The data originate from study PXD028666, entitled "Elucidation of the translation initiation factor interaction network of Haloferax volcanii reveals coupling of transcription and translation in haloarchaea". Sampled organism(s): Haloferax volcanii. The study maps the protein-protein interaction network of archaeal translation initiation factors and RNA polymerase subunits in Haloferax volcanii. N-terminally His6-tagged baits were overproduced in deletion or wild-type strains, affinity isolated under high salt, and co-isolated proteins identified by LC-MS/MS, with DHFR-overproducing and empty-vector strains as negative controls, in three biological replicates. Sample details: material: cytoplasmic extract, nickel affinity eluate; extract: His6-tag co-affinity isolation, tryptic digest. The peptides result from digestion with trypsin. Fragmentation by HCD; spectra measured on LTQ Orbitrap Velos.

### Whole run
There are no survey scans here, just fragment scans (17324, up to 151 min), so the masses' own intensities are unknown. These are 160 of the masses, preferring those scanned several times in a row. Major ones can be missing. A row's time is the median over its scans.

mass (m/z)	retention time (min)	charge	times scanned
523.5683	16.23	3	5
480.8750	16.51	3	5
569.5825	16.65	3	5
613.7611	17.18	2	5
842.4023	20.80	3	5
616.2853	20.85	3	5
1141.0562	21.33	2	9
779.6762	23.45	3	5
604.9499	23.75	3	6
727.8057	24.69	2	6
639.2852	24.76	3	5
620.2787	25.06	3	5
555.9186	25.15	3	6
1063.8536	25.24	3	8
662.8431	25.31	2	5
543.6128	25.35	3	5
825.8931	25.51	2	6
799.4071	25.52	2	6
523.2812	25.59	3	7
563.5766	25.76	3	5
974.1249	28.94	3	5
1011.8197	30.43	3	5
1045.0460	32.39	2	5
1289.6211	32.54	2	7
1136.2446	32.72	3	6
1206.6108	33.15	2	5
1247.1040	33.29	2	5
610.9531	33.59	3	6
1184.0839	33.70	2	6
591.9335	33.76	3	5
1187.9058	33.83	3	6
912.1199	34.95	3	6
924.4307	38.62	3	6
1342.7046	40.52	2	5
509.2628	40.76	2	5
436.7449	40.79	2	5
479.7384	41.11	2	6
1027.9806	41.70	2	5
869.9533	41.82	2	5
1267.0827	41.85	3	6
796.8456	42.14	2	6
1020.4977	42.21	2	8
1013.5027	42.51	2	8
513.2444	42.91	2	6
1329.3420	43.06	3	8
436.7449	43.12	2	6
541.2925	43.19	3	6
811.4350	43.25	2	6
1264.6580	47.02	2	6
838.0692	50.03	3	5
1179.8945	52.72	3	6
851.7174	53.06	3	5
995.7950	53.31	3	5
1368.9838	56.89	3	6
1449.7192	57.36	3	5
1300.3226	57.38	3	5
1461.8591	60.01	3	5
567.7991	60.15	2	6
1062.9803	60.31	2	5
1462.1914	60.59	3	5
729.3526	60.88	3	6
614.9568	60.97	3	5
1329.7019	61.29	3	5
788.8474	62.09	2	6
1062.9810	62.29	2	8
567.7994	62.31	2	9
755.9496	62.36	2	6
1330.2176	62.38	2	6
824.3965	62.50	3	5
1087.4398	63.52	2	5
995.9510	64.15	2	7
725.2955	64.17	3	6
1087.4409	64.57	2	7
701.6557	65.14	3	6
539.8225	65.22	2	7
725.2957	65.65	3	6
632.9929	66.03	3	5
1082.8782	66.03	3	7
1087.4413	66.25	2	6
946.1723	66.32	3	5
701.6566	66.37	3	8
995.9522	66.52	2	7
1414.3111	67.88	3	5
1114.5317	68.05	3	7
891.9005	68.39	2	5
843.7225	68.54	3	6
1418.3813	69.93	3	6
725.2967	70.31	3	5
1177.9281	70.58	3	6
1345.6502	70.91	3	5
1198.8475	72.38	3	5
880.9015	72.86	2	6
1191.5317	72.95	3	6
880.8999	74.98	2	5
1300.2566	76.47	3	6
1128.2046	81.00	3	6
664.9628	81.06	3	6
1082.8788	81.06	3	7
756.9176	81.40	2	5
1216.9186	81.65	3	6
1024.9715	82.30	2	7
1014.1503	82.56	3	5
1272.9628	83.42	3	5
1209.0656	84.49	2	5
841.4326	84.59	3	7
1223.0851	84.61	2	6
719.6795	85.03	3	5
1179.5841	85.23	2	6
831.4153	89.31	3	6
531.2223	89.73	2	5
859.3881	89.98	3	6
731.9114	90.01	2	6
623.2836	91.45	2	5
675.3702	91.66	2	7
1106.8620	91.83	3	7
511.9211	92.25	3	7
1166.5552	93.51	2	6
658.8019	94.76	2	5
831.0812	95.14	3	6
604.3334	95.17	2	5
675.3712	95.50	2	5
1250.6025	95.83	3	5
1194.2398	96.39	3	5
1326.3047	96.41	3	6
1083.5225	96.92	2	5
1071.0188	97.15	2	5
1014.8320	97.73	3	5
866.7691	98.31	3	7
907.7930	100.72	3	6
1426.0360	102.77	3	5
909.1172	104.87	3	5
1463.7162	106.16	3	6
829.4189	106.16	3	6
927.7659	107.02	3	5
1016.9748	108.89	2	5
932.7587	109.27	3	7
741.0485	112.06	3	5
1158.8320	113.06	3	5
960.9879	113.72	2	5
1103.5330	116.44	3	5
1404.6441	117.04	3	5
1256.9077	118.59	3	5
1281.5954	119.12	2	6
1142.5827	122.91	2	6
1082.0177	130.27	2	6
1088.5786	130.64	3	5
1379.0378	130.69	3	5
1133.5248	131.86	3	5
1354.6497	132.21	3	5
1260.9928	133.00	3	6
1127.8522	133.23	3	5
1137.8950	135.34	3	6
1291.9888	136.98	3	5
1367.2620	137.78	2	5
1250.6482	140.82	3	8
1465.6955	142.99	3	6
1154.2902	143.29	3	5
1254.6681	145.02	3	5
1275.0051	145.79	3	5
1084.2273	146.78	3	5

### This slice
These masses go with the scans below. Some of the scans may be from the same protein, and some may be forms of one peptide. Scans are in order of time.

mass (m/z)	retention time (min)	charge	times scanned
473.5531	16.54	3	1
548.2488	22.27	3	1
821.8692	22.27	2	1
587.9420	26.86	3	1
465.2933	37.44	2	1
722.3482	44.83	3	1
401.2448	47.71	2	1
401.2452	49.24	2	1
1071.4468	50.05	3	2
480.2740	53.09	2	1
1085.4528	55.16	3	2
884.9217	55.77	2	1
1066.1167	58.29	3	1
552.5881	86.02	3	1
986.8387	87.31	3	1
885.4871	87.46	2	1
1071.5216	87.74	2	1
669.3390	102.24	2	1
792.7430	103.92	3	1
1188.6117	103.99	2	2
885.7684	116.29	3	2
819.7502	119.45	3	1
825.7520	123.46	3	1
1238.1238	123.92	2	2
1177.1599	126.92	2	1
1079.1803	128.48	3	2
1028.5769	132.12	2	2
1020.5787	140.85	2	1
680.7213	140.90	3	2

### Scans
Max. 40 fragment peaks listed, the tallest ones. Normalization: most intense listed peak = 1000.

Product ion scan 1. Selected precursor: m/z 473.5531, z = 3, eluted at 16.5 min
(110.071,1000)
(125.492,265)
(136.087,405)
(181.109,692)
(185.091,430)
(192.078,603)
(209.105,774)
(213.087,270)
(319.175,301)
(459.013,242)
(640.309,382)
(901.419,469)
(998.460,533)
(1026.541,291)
Match: AHPDPSSSPSHGSR [90%]
Fragment matches: 110.07 immonium H, 209.11 b2, 181.11 a2, 901.42 y9, 319.18 y3, 213.09 int(PD)

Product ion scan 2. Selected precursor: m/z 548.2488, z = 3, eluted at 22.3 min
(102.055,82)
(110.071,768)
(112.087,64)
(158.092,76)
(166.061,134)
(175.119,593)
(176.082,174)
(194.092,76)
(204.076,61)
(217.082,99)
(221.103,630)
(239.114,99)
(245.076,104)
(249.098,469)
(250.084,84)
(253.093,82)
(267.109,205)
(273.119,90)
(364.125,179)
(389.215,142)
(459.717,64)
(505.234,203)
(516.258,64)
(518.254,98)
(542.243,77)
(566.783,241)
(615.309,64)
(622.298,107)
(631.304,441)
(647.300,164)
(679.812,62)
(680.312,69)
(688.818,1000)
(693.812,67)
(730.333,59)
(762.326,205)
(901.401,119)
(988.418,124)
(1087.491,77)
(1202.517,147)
Match: EHDETLRDEEVDR [99%]
Fragment matches: 688.82 y11^2, 110.07 immonium H, 175.12 y1, 249.10 b2-H2O, 631.30 y10^2, 566.78 y9^2, 762.33 y6, 267.11 b2, 505.23 y12^3, 364.13 b3-H2O, 647.30 y5, 389.22 y3, 901.40 y7-NH3, 622.30 y10-H2O^2, 245.08 int(DE), 217.08 int(DE-CO), 239.11 a2, 518.25 y4, 273.12 y2-NH3, 102.06 a1, 253.09 int(HD), 542.24 parent-H2O^3, 158.09 y1-NH3, 680.31 y11-H2O^2 M+1, 516.26 y8^2, 112.09 immonium R-NH3, 459.72 y7^2, 679.81 y11-H2O^2

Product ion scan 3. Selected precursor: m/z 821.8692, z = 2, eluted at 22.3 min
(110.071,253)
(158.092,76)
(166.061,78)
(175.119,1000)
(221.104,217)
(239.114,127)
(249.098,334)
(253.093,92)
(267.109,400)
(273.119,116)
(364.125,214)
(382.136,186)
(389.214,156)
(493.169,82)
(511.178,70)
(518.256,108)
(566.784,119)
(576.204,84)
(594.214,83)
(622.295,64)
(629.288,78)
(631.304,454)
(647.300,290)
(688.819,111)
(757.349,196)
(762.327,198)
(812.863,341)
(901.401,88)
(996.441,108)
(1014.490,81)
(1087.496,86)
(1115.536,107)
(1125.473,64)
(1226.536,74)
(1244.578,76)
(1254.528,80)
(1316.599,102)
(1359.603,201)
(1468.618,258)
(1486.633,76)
Same neutral mass as scan 2, at another charge and at about the same time. Recurring here: that scan's y1, y3, y4, y5, y6, y9^2, y10^2 and y11^2.
Match: EHDETLRDEEVDR [99%]
Fragment matches: 175.12 y1, 631.30 y10^2, 267.11 b2, 812.86 parent-H2O^2, 249.10 b2-H2O, 647.30 y5, 1468.62 b12, 110.07 immonium H, 364.13 b3-H2O, 1359.60 y11-NH3, 762.33 y6, 757.35 y12^2, 382.14 b3, 389.21 y3, 239.11 a2, 566.78 y9^2, 273.12 y2-NH3, 688.82 y11^2, 996.44 b8, 518.26 y4, 1115.54 y9-NH3, 253.09 int(HD), 901.40 y7-NH3, 594.21 b5-H2O, 493.17 b4-H2O, 1014.49 y8-NH3, 1254.53 b10, 629.29 y5-H2O, 1244.58 y10-NH3, 158.09 y1-NH3, 1226.54 a10, 511.18 b4, 1125.47 b9, 622.30 y10-H2O^2

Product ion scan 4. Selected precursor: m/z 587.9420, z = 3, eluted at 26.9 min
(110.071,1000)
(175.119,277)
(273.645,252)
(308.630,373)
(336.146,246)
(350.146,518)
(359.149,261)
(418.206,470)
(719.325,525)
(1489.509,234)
Match: HPDEHTAVGVSVDGGER [90%]
Fragment matches: 110.07 immonium H, 719.33 y7, 350.15 b3, 418.21 y4, 308.63 b5^2, 175.12 y1, 359.15 b6^2

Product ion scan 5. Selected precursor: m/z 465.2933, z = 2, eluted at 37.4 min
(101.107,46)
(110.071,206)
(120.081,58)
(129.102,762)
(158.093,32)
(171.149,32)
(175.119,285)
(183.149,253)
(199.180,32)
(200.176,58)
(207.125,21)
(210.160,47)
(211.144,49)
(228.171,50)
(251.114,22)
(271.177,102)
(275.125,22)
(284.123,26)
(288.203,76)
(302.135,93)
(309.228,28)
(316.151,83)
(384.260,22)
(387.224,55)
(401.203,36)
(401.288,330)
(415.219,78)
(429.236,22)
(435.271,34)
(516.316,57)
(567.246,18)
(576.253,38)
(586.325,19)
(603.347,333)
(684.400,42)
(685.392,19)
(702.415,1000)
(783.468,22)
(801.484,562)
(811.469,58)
Match: KVVSDLIR [99%]
Fragment matches: 702.42 y6, 801.48 y7, 603.35 y5, 401.29 y3, 175.12 y1, 271.18 y2-NH3, 302.14 int(VSD), 316.15 int(SDL), 415.22 int(VSDL), 288.20 y2, 200.18 a2, 516.32 y4, 228.17 b2, 211.14 b2-NH3, 210.16 b2-H2O, 101.11 a1, 684.40 y6-H2O, 401.20 int(VVSD), 158.09 y1-NH3, 309.23 b3-H2O, 284.12 int(VSD-H2O), 384.26 y3-NH3, 429.24 int(SDLI), 783.47 y7-H2O, 586.33 y5-NH3, 685.39 y6-NH3

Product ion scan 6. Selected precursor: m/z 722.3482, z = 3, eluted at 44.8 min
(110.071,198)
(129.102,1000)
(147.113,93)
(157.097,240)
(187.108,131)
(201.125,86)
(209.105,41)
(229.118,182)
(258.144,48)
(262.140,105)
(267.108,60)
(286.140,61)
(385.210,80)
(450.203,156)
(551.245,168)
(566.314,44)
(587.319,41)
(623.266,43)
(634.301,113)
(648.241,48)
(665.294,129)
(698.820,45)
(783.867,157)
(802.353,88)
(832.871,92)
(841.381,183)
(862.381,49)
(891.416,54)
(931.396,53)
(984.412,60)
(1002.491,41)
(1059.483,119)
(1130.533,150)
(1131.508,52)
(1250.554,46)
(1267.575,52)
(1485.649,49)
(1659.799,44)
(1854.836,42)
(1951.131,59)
Match: GVLDVN[Deamidated]GIEHAKEHNTGMDK [90%]
Fragment matches: 129.10 a2, 157.10 b2, 110.07 immonium H, 841.38 y15^2, 229.12 int(LD), 551.25 y5, 783.87 y14^2, 450.20 y4, 1130.53 y10, 665.29 y6, 1059.48 y9, 634.30 y11^2, 262.14 y2, 147.11 y1, 832.87 y15-NH3^2, 802.35 y7, 201.13 int(LD-CO), 385.21 b4, 286.14 int(N[Deamidated]GI), 267.11 int(EH), 931.40 y8, 1267.58 y11, 258.14 int(KE), 1250.55 y11-NH3, 698.82 y12^2, 209.11 int(HA)

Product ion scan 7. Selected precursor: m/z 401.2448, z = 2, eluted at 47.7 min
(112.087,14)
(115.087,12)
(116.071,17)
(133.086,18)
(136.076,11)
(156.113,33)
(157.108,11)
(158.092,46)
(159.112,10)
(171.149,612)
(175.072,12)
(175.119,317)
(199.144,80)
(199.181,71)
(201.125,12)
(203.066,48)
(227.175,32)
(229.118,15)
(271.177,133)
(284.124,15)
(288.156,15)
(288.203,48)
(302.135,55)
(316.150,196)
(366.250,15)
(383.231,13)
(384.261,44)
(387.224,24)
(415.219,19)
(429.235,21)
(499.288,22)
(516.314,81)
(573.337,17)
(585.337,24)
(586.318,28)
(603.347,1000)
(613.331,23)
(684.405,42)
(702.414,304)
Against scan 5, this peptide measures about 128.10 Da lighter. Recurring here: that scan's y1, y2, y4, y5 and y6.
Match: VVSDLIR [99%]
Fragment matches: 603.35 y5, 171.15 a2, 175.12 y1, 702.41 y6, 316.15 int(SDL), 271.18 y2-NH3, 516.31 y4, 199.14 b2, 199.18 int(LI-CO), 302.14 int(VSD), 288.20 y2, 203.07 int(SD), 158.09 y1-NH3, 384.26 y3-NH3, 684.41 y6-H2O, 227.18 int(LI), 586.32 y5-NH3, 585.34 y5-H2O, 499.29 y4-NH3, 429.24 int(SDLI), 415.22 int(VSDL), 284.12 int(VSD-H2O), 229.12 int(DL), 112.09 immonium R-NH3, 201.13 int(DL-CO), 175.07 int(SD-CO), 157.11 y1-H2O

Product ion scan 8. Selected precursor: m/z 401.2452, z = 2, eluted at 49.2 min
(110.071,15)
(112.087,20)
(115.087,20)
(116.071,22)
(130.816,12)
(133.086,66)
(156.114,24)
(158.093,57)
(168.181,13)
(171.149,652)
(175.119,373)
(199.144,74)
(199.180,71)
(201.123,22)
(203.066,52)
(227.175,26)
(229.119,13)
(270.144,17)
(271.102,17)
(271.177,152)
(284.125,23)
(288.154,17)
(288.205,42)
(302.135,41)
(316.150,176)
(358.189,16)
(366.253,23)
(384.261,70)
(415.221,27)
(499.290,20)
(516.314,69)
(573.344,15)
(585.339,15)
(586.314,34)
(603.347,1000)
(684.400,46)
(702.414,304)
The same precursor as scan 7, but 2 min later. The peaks in common include scan 7's b2, y1, y2, y4, y5 and y6.
Match: VVSDLIR [99%]
Fragment matches: 603.35 y5, 171.15 a2, 175.12 y1, 702.41 y6, 316.15 int(SDL), 271.18 y2-NH3, 199.14 b2, 199.18 int(LI-CO), 384.26 y3-NH3, 516.31 y4, 158.09 y1-NH3, 203.07 int(SD), 684.40 y6-H2O, 288.21 y2, 302.14 int(VSD), 586.31 y5-NH3, 415.22 int(VSDL), 227.18 int(LI), 284.13 int(VSD-H2O), 201.12 int(DL-CO), 112.09 immonium R-NH3, 499.29 y4-NH3, 585.34 y5-H2O, 229.12 int(DL)

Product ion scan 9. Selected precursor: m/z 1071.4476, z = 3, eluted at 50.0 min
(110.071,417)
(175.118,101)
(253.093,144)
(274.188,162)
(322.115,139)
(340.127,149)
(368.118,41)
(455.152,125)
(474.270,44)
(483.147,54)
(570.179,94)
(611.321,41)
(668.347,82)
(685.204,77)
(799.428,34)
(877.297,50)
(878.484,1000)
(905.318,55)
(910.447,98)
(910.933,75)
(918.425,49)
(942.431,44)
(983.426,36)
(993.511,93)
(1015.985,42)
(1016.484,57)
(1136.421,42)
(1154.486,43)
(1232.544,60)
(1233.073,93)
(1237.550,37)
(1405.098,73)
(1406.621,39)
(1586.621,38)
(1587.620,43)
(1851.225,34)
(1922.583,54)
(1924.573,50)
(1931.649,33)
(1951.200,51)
Match: SDHDDDGYEM[Oxidation]PDREEFQHDPLGHAEVR [99%]
Fragment matches: 878.48 y8, 110.07 immonium H, 274.19 y2, 340.13 b3, 253.09 int(DH), 322.12 b3-H2O, 455.15 b4, 175.12 y1, 910.45 y15^2, 570.18 b5, 993.51 y9, 668.35 y6, 685.20 b6, 1016.48 y17^2, 483.15 int(DHDD), 474.27 y4, 368.12 int(DHD), 611.32 y5

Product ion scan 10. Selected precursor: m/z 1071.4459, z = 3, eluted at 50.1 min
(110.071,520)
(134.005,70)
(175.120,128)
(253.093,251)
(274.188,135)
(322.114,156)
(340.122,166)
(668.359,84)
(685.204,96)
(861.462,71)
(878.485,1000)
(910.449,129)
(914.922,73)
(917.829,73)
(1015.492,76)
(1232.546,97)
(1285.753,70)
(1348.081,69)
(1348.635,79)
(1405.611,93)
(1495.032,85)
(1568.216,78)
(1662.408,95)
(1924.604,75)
The same precursor as scan 9 and at about the same time. Recurring here: that scan's b3, b6, y1, y2, y8 and y15^2.
Match: SDHDDDGYEM[Oxidation]PDREEFQHDPLGHAEVR [90%]
Fragment matches: 878.49 y8, 110.07 immonium H, 253.09 int(DH), 340.12 b3, 322.11 b3-H2O, 274.19 y2, 910.45 y15^2, 175.12 y1, 685.20 b6, 861.46 y8-NH3

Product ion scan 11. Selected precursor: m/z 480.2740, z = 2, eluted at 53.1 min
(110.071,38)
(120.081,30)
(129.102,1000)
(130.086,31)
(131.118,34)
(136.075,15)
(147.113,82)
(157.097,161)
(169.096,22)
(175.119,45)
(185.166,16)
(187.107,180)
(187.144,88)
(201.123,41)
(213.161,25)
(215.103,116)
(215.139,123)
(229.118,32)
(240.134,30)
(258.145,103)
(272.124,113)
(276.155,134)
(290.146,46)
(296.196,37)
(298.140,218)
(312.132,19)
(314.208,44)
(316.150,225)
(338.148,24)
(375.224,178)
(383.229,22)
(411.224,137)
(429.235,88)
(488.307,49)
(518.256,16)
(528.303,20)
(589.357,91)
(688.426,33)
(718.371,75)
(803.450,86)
Match: GVDVTIVEK [99%]
Fragment matches: 129.10 a2, 316.15 int(DVT), 298.14 int(DVT-H2O), 187.11 int(VD-CO), 375.22 y3, 157.10 b2, 276.16 y2, 215.14 int(TI), 215.10 int(VD), 272.12 b3, 258.15 y2-H2O, 589.36 y5, 429.24 int(DVTI), 187.14 int(TI-CO), 803.45 y7, 147.11 y1, 488.31 y4, 314.21 int(VTI), 201.12 int(VT), 296.20 int(VTI-H2O), 688.43 y6, 229.12 int(VE), 130.09 y1-NH3, 213.16 int(IV), 185.17 int(IV-CO)

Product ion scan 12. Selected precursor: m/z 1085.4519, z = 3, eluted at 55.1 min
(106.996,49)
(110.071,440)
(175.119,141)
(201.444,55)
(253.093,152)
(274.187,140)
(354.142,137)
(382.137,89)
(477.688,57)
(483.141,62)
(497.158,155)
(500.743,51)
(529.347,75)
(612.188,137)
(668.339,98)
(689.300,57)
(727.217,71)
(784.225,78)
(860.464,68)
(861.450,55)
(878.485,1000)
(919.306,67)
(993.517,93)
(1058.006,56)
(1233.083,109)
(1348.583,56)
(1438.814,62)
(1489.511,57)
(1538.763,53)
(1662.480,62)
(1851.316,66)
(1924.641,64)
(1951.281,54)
Compared with scan 9, this peptide measures about 42.01 Da heavier. Shared peaks include scan 9's y1, y2, y6, y8 and y9. Moved by the same mass: scan 9's b3 to 382.14, b4 to 497.16, b5 to 612.19, b6 to 727.22.
Match: [Acetyl]-SDHDDDGYEM[Oxidation]PDREEFQHDPLGHAEVR [90%]
Fragment matches: 878.49 y8, 110.07 immonium H, 497.16 b4, 253.09 int(DH), 175.12 y1, 274.19 y2, 354.14 a3, 612.19 b5, 668.34 y6, 993.52 y9, 382.14 b3, 784.23 b7, 727.22 b6, 860.46 y8-H2O, 861.45 y8-NH3

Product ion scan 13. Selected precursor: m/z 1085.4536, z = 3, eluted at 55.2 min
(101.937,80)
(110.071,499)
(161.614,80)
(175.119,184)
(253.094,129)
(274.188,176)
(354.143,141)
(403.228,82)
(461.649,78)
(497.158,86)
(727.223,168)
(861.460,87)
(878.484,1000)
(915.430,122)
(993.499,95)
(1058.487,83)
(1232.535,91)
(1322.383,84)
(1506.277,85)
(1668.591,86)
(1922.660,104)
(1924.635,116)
The same precursor as scan 12 and at about the same time. Recurring here: scan 12's b4, b6, y1, y2, y8 and y9.
Match: [Acetyl]-SDHDDDGYEM[Oxidation]PDREEFQHDPLGHAEVR [90%]
Fragment matches: 878.48 y8, 110.07 immonium H, 175.12 y1, 274.19 y2, 727.22 b6, 354.14 a3, 253.09 int(DH), 993.50 y9, 861.46 y8-NH3, 497.16 b4, 403.23 y3

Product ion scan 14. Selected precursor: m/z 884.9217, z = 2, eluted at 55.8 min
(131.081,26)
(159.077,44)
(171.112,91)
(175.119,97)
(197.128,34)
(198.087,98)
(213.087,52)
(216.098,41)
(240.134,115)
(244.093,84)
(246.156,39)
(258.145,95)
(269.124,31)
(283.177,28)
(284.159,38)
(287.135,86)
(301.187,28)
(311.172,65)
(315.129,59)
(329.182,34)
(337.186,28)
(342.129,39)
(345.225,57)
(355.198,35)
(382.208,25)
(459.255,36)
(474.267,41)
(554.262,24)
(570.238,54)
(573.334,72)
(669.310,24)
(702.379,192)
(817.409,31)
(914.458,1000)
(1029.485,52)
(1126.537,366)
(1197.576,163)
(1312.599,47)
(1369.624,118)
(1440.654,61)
Match: LGSAAGDAPDPDEVEVAR [99%]
Fragment matches: 914.46 y8, 1126.54 y10, 702.38 y6, 1197.58 y11, 1369.62 y13, 240.13 b3-H2O, 198.09 int(GSA-H2O), 175.12 y1, 258.15 b3, 171.11 b2, 287.14 int(GSAA), 244.09 int(AGD), 573.33 y5, 311.17 b4-H2O, 1440.65 y14, 315.13 int(AAGD), 345.23 y3, 570.24 int(PDEVE), 1029.49 y9, 213.09 int(PD), 1312.60 y12, 159.08 int(SA), 216.10 int(GSA), 474.27 y4, 342.13 int(PDE), 246.16 y2, 329.18 b4, 817.41 y7, 301.19 a4, 131.08 int(SA-CO), 382.21 b5-H2O, 669.31 int(PDEVEV), 554.26 b7-H2O

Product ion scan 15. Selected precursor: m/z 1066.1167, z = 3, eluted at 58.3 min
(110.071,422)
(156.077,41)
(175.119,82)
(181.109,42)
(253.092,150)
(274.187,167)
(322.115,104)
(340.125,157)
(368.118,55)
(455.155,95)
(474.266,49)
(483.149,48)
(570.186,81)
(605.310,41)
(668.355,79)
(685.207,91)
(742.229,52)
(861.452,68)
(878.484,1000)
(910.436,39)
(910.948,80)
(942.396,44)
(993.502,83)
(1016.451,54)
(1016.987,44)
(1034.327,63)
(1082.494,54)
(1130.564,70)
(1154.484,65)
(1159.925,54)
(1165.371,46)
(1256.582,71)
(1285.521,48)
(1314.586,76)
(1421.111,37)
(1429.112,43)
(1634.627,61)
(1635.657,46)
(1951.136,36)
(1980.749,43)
Relative to scan 10, this peptide measures about 15.99 Da lighter. The peaks in common include scan 10's b3, b6, y1, y2, y8 and y15^2.
Match: SDHDDDGYEMPDREEFQHDPLGHAEVR [99%]
Fragment matches: 878.48 y8, 110.07 immonium H, 274.19 y2, 340.13 b3, 253.09 int(DH), 322.12 b3-H2O, 455.16 b4, 685.21 b6, 993.50 y9, 175.12 y1, 570.19 b5, 668.36 y6, 1256.58 y21^2, 1130.56 y10, 861.45 y8-NH3, 1034.33 b9, 368.12 int(DHD), 1159.93 b19^2, 742.23 b7, 474.27 y4, 483.15 int(DHDD), 1165.37 b10, 1429.11 y24^2, 910.44 y15^2

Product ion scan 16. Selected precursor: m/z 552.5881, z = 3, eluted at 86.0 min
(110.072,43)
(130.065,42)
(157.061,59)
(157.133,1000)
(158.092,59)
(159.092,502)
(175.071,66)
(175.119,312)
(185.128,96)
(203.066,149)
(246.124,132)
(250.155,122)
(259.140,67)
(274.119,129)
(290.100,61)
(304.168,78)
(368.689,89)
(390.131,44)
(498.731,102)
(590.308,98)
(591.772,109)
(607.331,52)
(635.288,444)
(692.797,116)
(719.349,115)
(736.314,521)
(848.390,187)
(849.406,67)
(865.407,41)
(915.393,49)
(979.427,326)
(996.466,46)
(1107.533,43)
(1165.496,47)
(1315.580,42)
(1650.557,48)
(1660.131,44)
Match: AISDSWMEEFRER [99%]
Fragment matches: 157.13 a2, 736.31 y11^2, 159.09 immonium W, 635.29 y9^2, 979.43 y7-NH3, 175.12 y1, 848.39 y6-NH3, 203.07 int(SD), 246.12 int(SW-CO), 274.12 int(SW), 692.80 y10^2, 719.35 y5-NH3, 591.77 y8^2, 498.73 y7^2, 590.31 y4-NH3, 185.13 b2, 368.69 y5^2, 175.07 int(SD-CO), 290.10 int(SDS), 158.09 y1-NH3, 607.33 y4, 1165.50 y8-NH3, 996.47 y7, 390.13 int(MEE), 865.41 y6

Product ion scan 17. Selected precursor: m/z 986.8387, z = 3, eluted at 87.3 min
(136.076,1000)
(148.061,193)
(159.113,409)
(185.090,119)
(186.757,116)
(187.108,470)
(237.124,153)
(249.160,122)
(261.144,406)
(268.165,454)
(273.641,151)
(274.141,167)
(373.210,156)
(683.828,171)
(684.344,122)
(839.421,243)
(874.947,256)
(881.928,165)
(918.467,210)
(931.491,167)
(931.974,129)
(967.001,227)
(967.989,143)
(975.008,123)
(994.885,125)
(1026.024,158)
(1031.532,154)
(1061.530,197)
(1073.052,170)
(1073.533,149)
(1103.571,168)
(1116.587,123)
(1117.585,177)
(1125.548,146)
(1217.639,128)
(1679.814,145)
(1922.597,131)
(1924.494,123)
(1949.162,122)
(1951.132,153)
Match: VSVSPLTAPHTTHRHEALDALAETYLE [60%]; something unlisted [40%]
Fragment matches: 136.08 immonium Y, 187.11 b2, 268.17 b3-H2O, 159.11 a2, 261.14 y2, 148.06 y1, 1117.59 b21^2, 274.14 int(SVS), 373.21 b4, 1217.64 b23^2

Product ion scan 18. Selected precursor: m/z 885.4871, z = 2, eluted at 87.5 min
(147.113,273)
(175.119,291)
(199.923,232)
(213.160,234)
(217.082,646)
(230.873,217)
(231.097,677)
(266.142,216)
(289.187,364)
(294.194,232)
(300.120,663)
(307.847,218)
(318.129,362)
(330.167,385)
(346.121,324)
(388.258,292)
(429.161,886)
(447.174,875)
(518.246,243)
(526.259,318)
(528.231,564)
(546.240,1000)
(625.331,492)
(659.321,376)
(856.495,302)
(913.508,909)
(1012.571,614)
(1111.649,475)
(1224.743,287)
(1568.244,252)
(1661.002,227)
Match: TDTEVIVVGGGPSGLVAAK [99%]
Fragment matches: 546.24 b5, 913.51 y11, 429.16 b4-H2O, 447.17 b4, 231.10 int(TE), 300.12 b3-H2O, 217.08 b2, 1012.57 y12, 528.23 b5-H2O, 1111.65 y13, 330.17 int(TEV), 659.32 b6, 289.19 y3, 318.13 b3, 856.50 y10, 388.26 y4, 1224.74 y14, 147.11 y1, 518.25 a5, 213.16 int(VI)

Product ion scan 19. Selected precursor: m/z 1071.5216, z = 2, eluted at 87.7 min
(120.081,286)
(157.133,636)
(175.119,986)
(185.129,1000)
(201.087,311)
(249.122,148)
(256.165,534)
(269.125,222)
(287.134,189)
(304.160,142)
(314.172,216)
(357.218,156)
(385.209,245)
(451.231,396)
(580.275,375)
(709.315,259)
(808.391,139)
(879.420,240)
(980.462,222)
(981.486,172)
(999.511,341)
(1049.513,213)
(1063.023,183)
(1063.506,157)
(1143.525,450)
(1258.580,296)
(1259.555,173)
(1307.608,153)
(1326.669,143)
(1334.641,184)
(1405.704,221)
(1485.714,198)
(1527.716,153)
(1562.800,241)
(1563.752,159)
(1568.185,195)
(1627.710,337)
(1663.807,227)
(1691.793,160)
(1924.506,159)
Match: ALAELTERDYATVEEFER [99%]
Fragment matches: 185.13 b2, 175.12 y1, 157.13 a2, 256.17 b3, 1143.53 y9, 451.23 y3, 580.28 y4, 999.51 b9, 1627.71 y13-NH3, 201.09 int(AE), 1258.58 y10, 120.08 immonium F, 709.32 y5, 385.21 b4, 1562.80 b14, 879.42 y14^2, 980.46 y8, 314.17 int(LAE), 287.13 y2-NH3, 1334.64 b12, 1063.02 parent-NH3^2, 981.49 b9-H2O, 1691.79 b15, 304.16 y2, 808.39 y6

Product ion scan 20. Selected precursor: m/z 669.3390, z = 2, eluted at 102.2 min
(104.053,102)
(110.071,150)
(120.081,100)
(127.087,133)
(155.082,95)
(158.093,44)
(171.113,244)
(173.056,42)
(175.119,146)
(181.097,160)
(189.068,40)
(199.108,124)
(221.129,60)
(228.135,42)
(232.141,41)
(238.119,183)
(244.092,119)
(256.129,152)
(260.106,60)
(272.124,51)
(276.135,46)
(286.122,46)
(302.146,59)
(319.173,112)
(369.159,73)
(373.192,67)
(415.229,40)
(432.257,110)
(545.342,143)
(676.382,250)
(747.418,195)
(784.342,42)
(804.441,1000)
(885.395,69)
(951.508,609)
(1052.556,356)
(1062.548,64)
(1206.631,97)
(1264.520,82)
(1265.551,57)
Match: MGPTFGAMLLSGR [99%]
Fragment matches: 804.44 y8, 951.51 y9, 1052.56 y10, 676.38 y6, 171.11 int(PT-CO), 747.42 y7, 238.12 int(GPT-H2O), 181.10 int(PT-H2O), 256.13 int(GPT), 175.12 y1, 545.34 y5, 127.09 int(GP-CO), 199.11 int(PT), 319.17 y3, 432.26 y4, 104.05 immonium M, 120.08 immonium F, 1206.63 y12, 155.08 int(GP), 369.16 b4-H2O, 373.19 int(GAML), 260.11 int(GAM), 302.15 y3-NH3, 276.14 int(FGA), 286.12 b3, 158.09 y1-NH3, 232.14 y2, 415.23 y4-NH3, 189.07 b2

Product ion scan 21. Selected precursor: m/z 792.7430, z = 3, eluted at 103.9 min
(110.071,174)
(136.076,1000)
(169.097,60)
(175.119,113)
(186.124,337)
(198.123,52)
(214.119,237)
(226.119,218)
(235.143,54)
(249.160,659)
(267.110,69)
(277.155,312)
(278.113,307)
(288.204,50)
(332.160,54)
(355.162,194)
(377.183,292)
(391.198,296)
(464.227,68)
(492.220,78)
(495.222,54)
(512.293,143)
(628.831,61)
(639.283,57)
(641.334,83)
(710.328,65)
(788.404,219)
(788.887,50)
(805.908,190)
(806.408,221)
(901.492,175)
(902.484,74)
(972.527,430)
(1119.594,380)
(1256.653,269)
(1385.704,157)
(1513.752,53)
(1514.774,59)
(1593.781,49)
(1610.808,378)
Match: IYNVYLPQEHFALFESHLR [99%]
Fragment matches: 136.08 immonium Y, 249.16 a2, 972.53 y8, 1119.59 y9, 1610.81 y13, 186.12 int(NV-CO), 277.16 b2, 278.11 int(YN), 391.20 b3, 377.18 int(YNV), 1256.65 y10, 214.12 int(NV), 806.41 y13^2 M+1, 788.40 y6, 226.12 int(PQ), 355.16 int(PQE), 805.91 y13^2, 901.49 y7, 110.07 immonium H, 1385.70 y11, 512.29 y4, 175.12 y1, 641.33 y5, 492.22 int(PQEH), 267.11 int(EH), 710.33 int(PQEHFA), 628.83 y10^2, 1513.75 y12, 198.12 int(PQ-CO), 288.20 y2, 1593.78 y13-NH3

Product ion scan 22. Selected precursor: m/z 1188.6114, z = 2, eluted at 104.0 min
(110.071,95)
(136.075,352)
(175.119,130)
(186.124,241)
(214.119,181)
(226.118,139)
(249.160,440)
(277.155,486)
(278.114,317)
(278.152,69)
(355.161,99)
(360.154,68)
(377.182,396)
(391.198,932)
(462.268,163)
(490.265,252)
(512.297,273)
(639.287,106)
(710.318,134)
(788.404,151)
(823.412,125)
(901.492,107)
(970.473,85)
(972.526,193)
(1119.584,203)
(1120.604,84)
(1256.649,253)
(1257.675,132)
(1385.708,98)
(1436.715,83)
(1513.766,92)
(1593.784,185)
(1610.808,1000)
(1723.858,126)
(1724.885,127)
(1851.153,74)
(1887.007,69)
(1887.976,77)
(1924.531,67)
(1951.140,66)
The same neutral mass as scan 21, in a different charge state and at about the same time. Recurring here: scan 21's y6, y7, y8, y9, y10, y11, y12 and y13.
Match: IYNVYLPQEHFALFESHLR [99%]
Fragment matches: 1610.81 y13, 391.20 b3, 277.16 b2, 249.16 a2, 377.18 int(YNV), 136.08 immonium Y, 278.11 int(YN), 512.30 y4, 1256.65 y10, 490.27 b4, 186.12 int(NV-CO), 1119.58 y9, 972.53 y8, 1593.78 y13-NH3, 214.12 int(NV), 462.27 a4, 788.40 y6, 226.12 int(PQ), 175.12 y1, 901.49 y7, 639.29 int(PQEHF), 355.16 int(PQE), 1385.71 y11, 110.07 immonium H, 1513.77 y12

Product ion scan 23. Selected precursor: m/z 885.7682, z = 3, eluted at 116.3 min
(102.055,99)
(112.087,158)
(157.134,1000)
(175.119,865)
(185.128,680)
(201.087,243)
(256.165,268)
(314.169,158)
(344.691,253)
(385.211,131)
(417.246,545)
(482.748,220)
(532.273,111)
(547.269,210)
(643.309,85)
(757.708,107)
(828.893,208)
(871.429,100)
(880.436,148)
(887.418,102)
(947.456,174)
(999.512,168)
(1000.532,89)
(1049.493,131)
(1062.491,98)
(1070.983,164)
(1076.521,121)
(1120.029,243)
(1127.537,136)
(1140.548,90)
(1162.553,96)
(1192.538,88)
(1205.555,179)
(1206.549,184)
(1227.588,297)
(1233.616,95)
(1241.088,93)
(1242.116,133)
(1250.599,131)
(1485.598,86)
Against scan 19, this peptide measures about 513.25 Da heavier. The peaks in common include that scan's b2, b3, b4, b9 and y1.
Match: ALAELTERDYATVEEFERDLER [99%]
Fragment matches: 157.13 a2, 175.12 y1, 185.13 b2, 417.25 y3, 1227.59 y20-NH3^2, 256.17 b3, 344.69 y5^2, 1120.03 b19^2, 201.09 int(AE), 482.75 y7^2, 547.27 y8^2, 828.89 y13^2, 1206.55 y9-NH3 M+1, 1205.56 y9-NH3, 947.46 y7-NH3, 999.51 b9, 1070.98 y17-NH3^2, 112.09 immonium R-NH3, 314.17 int(LAE), 1127.54 y18-NH3^2, 385.21 b4, 532.27 y4, 102.06 immonium E, 1233.62 b11, 1241.09 b21^2

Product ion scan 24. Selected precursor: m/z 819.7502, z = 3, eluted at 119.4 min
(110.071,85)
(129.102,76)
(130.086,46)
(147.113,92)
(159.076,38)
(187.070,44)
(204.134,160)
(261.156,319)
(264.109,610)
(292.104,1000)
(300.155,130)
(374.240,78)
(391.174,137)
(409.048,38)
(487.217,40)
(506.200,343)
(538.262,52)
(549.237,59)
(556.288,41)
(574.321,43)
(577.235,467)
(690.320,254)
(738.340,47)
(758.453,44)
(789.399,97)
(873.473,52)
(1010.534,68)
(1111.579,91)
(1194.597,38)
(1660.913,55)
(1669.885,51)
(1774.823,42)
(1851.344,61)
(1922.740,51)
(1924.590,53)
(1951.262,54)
Match: D[Dehydrated]GHVDALVTTGANLTHDAIEAIGGK [85%]; something unlisted [15%]
Fragment matches: 292.10 b3, 264.11 a3, 577.24 b6, 506.20 b5, 261.16 y3, 690.32 b7, 204.13 y2, 391.17 b4, 300.16 int(DAL), 789.40 b8, 147.11 y1, 1111.58 y11, 110.07 immonium H, 374.24 y4, 129.10 y1-H2O, 1010.53 y10, 873.47 y9, 130.09 y1-NH3, 187.07 int(DA), 758.45 y8, 574.32 y6, 556.29 y11^2, 159.08 int(TG)

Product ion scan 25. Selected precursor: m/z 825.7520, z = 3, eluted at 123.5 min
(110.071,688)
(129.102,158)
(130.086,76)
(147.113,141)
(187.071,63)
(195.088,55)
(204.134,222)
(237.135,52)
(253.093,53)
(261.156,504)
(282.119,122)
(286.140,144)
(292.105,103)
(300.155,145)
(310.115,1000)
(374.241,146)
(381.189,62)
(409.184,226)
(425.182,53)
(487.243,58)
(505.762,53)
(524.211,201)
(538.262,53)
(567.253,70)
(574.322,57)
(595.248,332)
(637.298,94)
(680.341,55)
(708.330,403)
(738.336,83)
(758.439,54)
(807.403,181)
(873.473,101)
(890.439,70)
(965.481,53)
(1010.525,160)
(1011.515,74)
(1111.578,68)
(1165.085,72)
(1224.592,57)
Compared with scan 24, the neutral mass is about 18.01 Da heavier. Recurring here: scan 24's y2, y3, y4, y6, y8, y9, y10 and y11. Shifted by that mass: that scan's b3 to 310.12, b4 to 409.18, b5 to 524.21, b6 to 595.25, b7 to 708.33.
Match: DGHVDALVTTGANLTHDAIEAIGGK [99%]
Fragment matches: 310.12 b3, 110.07 immonium H, 261.16 y3, 708.33 b7, 595.25 b6, 409.18 b4, 204.13 y2, 524.21 b5, 807.40 b8, 1010.53 y10, 129.10 y1-H2O, 374.24 y4, 300.16 int(DAL), 286.14 int(VDA), 147.11 y1, 282.12 a3, 292.11 b3-H2O, 873.47 y9, 130.09 y1-NH3, 1165.09 b24^2, 890.44 b9-H2O, 567.25 a6, 1111.58 y11, 187.07 int(DA), 381.19 a4, 574.32 y6, 195.09 int(GH), 680.34 a7, 758.44 y8, 253.09 int(HD), 505.76 y10^2, 237.14 int(HV)

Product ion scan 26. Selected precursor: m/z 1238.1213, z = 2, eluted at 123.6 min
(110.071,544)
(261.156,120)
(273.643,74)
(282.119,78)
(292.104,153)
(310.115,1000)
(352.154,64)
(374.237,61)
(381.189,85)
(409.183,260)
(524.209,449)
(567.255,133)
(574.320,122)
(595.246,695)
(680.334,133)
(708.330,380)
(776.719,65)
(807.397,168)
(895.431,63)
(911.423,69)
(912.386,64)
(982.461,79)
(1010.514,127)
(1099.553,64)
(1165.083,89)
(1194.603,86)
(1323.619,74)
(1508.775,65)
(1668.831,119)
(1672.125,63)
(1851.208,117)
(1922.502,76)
The same neutral mass as scan 25, at another charge and at about the same time. The peaks in common include scan 25's b6, b7, b8, b24^2, y3, y4, y6 and y10.
Match: DGHVDALVTTGANLTHDAIEAIGGK [90%]
Fragment matches: 310.12 b3, 595.25 b6, 110.07 immonium H, 524.21 b5, 708.33 b7, 409.18 b4, 807.40 b8, 292.10 b3-H2O, 567.26 a6, 680.33 a7, 1010.51 y10, 574.32 y6, 261.16 y3, 1668.83 y17, 1165.08 b24^2, 381.19 a4, 282.12 a3, 1099.55 b22-NH3^2, 374.24 y4

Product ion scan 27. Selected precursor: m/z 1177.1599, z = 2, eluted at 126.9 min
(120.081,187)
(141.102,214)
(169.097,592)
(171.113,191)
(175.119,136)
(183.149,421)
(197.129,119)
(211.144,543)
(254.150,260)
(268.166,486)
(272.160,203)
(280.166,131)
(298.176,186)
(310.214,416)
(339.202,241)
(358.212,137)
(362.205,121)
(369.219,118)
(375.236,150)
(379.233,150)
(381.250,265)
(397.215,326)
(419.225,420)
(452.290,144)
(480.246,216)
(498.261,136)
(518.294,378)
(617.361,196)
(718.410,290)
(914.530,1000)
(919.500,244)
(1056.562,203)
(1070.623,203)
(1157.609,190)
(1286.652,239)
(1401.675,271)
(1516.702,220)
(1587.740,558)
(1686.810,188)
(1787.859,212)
Match: IGTFPLVAAANEVGVPVTVVGSGAK [90%]
Fragment matches: 914.53 y10, 419.23 b4, 310.21 int(PLV), 518.29 y6, 718.41 y8, 381.25 int(PLVA), 254.15 b3-H2O, 272.16 b3, 1070.62 y12, 617.36 y7, 171.11 b2, 120.08 immonium F, 298.18 int(PVT), 452.29 int(PLVAA), 358.21 int(FPL), 280.17 int(PVT-H2O), 362.21 y4
Likely co-fragmented peptide: VAPAVETVADDETHGSTWISLR (2+, m/z 1177.58): 175.12 y1, 268.17 b3, 339.20 b4, 375.24 y3, 919.50 y8, 1056.56 y9, 1157.61 y10, 1286.65 y11, 1401.68 y12, 1516.70 y13, 1587.74 y14, 1686.81 y15, 1787.86 y16

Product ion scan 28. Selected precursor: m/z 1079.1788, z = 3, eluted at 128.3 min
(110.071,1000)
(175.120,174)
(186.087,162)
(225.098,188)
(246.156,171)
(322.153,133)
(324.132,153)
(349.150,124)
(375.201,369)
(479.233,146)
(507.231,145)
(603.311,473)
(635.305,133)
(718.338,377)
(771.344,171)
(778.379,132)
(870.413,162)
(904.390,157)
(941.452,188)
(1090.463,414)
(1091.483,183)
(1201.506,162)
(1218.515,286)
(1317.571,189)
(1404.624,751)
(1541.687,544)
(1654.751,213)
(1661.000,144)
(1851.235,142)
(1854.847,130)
Match: ANPSHASLYNALQDVLHSVQGEADDLDEAR [99%]
Fragment matches: 110.07 immonium H, 1404.62 y13, 1541.69 y14, 603.31 y5, 1090.46 y10, 718.34 y6, 375.20 y3, 1218.52 y11, 1654.75 y15, 1317.57 y12, 225.10 int(SH), 941.45 b9, 175.12 y1, 246.16 y2, 771.34 y14^2, 1201.51 y11-NH3, 186.09 b2, 904.39 y8, 479.23 a5, 507.23 b5, 322.15 int(PSH), 778.38 b8, 349.15 int(YNA)

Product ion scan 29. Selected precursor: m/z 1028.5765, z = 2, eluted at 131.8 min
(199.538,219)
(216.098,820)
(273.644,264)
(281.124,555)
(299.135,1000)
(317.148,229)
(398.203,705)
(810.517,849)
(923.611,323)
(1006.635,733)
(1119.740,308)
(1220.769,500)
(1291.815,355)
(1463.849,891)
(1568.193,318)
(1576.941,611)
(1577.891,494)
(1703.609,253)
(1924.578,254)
Match: NTTVLGDATIM[Oxidation]LPLLVAAAR [60%]; something unlisted [40%]
Fragment matches: 299.14 b3-H2O, 1463.85 y15-CH4SO, 810.52 y8, 216.10 b2, 1006.64 y10-CH4SO, 398.20 b4-H2O, 1576.94 y16-CH4SO, 1220.77 y12-CH4SO, 1291.82 y13-CH4SO, 923.61 y9, 317.15 b3

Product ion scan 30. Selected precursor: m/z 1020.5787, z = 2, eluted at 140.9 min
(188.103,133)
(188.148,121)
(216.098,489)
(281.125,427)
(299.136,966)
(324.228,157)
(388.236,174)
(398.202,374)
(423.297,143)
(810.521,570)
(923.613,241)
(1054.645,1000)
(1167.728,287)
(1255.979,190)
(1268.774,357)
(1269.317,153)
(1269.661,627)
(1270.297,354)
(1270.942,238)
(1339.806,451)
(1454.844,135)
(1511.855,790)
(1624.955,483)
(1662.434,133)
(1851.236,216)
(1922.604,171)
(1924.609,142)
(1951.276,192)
Match: NTTVLGDATIMLPLLVAAAR [99%]
Fragment matches: 1054.65 y10, 299.14 b3-H2O, 1511.86 y15, 810.52 y8, 216.10 b2, 1624.96 y16, 1339.81 y13, 398.20 b4-H2O, 1268.77 y12, 1167.73 y11, 923.61 y9, 388.24 y4, 324.23 int(LPL), 423.30 int(PLLV), 1454.84 y14, 188.10 a2

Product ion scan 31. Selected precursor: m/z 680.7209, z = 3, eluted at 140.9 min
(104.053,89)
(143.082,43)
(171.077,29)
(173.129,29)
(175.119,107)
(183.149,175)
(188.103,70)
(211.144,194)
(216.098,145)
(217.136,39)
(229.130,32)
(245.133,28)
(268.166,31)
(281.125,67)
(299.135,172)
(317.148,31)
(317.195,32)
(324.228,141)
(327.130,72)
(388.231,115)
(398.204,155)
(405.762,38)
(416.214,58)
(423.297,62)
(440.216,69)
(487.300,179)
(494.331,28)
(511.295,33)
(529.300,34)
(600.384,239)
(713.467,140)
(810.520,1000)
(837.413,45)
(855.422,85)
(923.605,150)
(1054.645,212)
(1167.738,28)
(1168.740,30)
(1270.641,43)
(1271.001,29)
The same neutral mass as scan 30, at another charge and at about the same time. Shared peaks include scan 30's b2, y4, y8, y9, y10 and y11.
Match: NTTVLGDATIMLPLLVAAAR [99%]
Fragment matches: 810.52 y8, 600.38 y6, 1054.65 y10, 211.14 int(LP), 487.30 y5, 183.15 int(LP-CO), 299.14 b3-H2O, 398.20 b4-H2O, 923.61 y9, 216.10 b2, 324.23 int(LPL), 713.47 y7, 388.23 y4, 175.12 y1, 104.05 immonium M, 855.42 b9-H2O, 188.10 a2, 423.30 int(PLLV), 416.21 b4, 143.08 int(AA), 217.14 int(IM-CO), 405.76 y8^2, 529.30 b5, 229.13 y2-NH3, 317.20 y3, 317.15 b3, 1168.74 y11 M+1, 494.33 int(PLLVA), 245.13 int(IM), 1167.74 y11

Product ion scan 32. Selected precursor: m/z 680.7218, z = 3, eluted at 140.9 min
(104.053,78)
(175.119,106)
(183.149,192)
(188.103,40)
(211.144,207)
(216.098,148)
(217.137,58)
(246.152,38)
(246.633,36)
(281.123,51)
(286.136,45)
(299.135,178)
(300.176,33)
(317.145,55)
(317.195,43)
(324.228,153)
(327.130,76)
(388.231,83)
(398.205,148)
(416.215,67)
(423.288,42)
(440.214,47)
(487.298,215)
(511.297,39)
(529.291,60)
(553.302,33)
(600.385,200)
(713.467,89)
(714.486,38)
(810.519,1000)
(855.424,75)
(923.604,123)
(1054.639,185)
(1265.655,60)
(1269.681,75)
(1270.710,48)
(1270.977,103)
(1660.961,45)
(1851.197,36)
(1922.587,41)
Same neutral mass as scan 30, in a different charge state and at about the same time. Recurring here: scan 30's b2, y4, y8, y9 and y10.
Match: NTTVLGDATIMLPLLVAAAR [99%]
Fragment matches: 810.52 y8, 487.30 y5, 211.14 int(LP), 600.39 y6, 183.15 int(LP-CO), 1054.64 y10, 299.14 b3-H2O, 324.23 int(LPL), 216.10 b2, 398.21 b4-H2O, 923.60 y9, 175.12 y1, 713.47 y7, 388.23 y4, 104.05 immonium M, 855.42 b9-H2O, 416.22 b4, 529.29 b5, 317.15 b3, 317.20 y3, 188.10 a2, 511.30 b5-H2O, 246.15 y2

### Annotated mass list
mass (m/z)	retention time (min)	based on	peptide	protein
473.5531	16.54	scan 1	AHPDPSSSPSHGSR	Deoxyhypusine synthase (A0A8T5CR17)
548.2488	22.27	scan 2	EHDETLRDEEVDR	Deoxyhypusine synthase (A0A8T5CR17)
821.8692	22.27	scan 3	EHDETLRDEEVDR	Deoxyhypusine synthase (A0A8T5CR17)
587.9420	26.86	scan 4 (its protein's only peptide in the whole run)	HPDEHTAVGVSVDGGER	PQQ-binding-like beta-propeller repeat protein (A0A8T5BY73) (rests on one peptide)
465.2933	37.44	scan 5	KVVSDLIR	Deoxyhypusine synthase (A0A8T5CR17)
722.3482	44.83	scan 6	GVLDVN[Deamidated]GIEHAKEHNTGMDK	thi4
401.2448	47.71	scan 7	VVSDLIR	Deoxyhypusine synthase (A0A8T5CR17)
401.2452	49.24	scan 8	VVSDLIR	Deoxyhypusine synthase (A0A8T5CR17)
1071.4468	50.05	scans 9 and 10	SDHDDDGYEM[Oxidation]PDREEFQHDPLGHAEVR	Deoxyhypusine synthase (A0A8T5CR17)
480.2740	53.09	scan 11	GVDVTIVEK	thi4
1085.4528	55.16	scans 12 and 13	[Acetyl]-SDHDDDGYEM[Oxidation]PDREEFQHDPLGHAEVR	Deoxyhypusine synthase (A0A8T5CR17)
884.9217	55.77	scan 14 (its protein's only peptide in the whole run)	LGSAAGDAPDPDEVEVAR	YkgJ family cysteine cluster protein (A0A8T5CWE6) (rests on one peptide)
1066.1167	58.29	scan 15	SDHDDDGYEMPDREEFQHDPLGHAEVR	Deoxyhypusine synthase (A0A8T5CR17)
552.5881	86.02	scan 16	AISDSWMEEFRER	thi4
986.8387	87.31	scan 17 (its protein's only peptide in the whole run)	VSVSPLTAPHTTHRHEALDALAETYLE (uncertain)	surE1, if the peptide is right (rests on one peptide)
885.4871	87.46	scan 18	TDTEVIVVGGGPSGLVAAK	thi4
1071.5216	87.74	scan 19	ALAELTERDYATVEEFER	Translation initiation factor eIF-2B (A0A6C0UW22)
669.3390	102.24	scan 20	MGPTFGAMLLSGR	thi4
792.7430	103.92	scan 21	IYNVYLPQEHFALFESHLR	Deoxyhypusine synthase (A0A8T5CR17)
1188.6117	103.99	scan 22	IYNVYLPQEHFALFESHLR	Deoxyhypusine synthase (A0A8T5CR17)
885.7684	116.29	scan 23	ALAELTERDYATVEEFERDLER	Translation initiation factor eIF-2B (A0A6C0UW22)
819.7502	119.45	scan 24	D[Dehydrated]GHVDALVTTGANLTHDAIEAIGGK	Deoxyhypusine synthase (A0A8T5CR17)
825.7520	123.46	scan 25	DGHVDALVTTGANLTHDAIEAIGGK	Deoxyhypusine synthase (A0A8T5CR17)
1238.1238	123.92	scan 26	DGHVDALVTTGANLTHDAIEAIGGK	Deoxyhypusine synthase (A0A8T5CR17)
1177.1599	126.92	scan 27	IGTFPLVAAANEVGVPVTVVGSGAK	Translation initiation factor eIF-2B (A0A6C0UW22)
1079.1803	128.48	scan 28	ANPSHASLYNALQDVLHSVQGEADDLDEAR	Translation initiation factor eIF-2B (A0A6C0UW22)
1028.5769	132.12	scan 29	NTTVLGDATIM[Oxidation]LPLLVAAAR (uncertain)	Deoxyhypusine synthase (A0A8T5CR17), if the peptide is right
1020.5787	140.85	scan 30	NTTVLGDATIMLPLLVAAAR	Deoxyhypusine synthase (A0A8T5CR17)
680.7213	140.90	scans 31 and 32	NTTVLGDATIMLPLLVAAAR	Deoxyhypusine synthase (A0A8T5CR17)

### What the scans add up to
- Scans 1, 2, 3, 5, 7, 8, 9, 10, 12, 13, 15, 21, 22, 24, 25, 26, 30, 31 and 32: 8 peptides of Deoxyhypusine synthase (JK351_15705, A0A8T5CR17). These scans cover residues 2-28, 83-115, 121-134, 148-179 and 336-355 of its 359 residues. Scan 29 may belong here too.
- Scans 6, 11, 16, 18 and 20: 5 peptides of Thiamine thiazole synthase (thi4, D4GSS5). These scans cover residues 17-48, 54-62, 194-213 and 268-280 of its 307 residues.
- Scans 19, 23, 27 and 28: 4 peptides of Translation initiation factor eIF-2B (FQA18_04565, A0A6C0UW22). These scans cover residues 27-48, 56-85 and 205-229 of its 282 residues.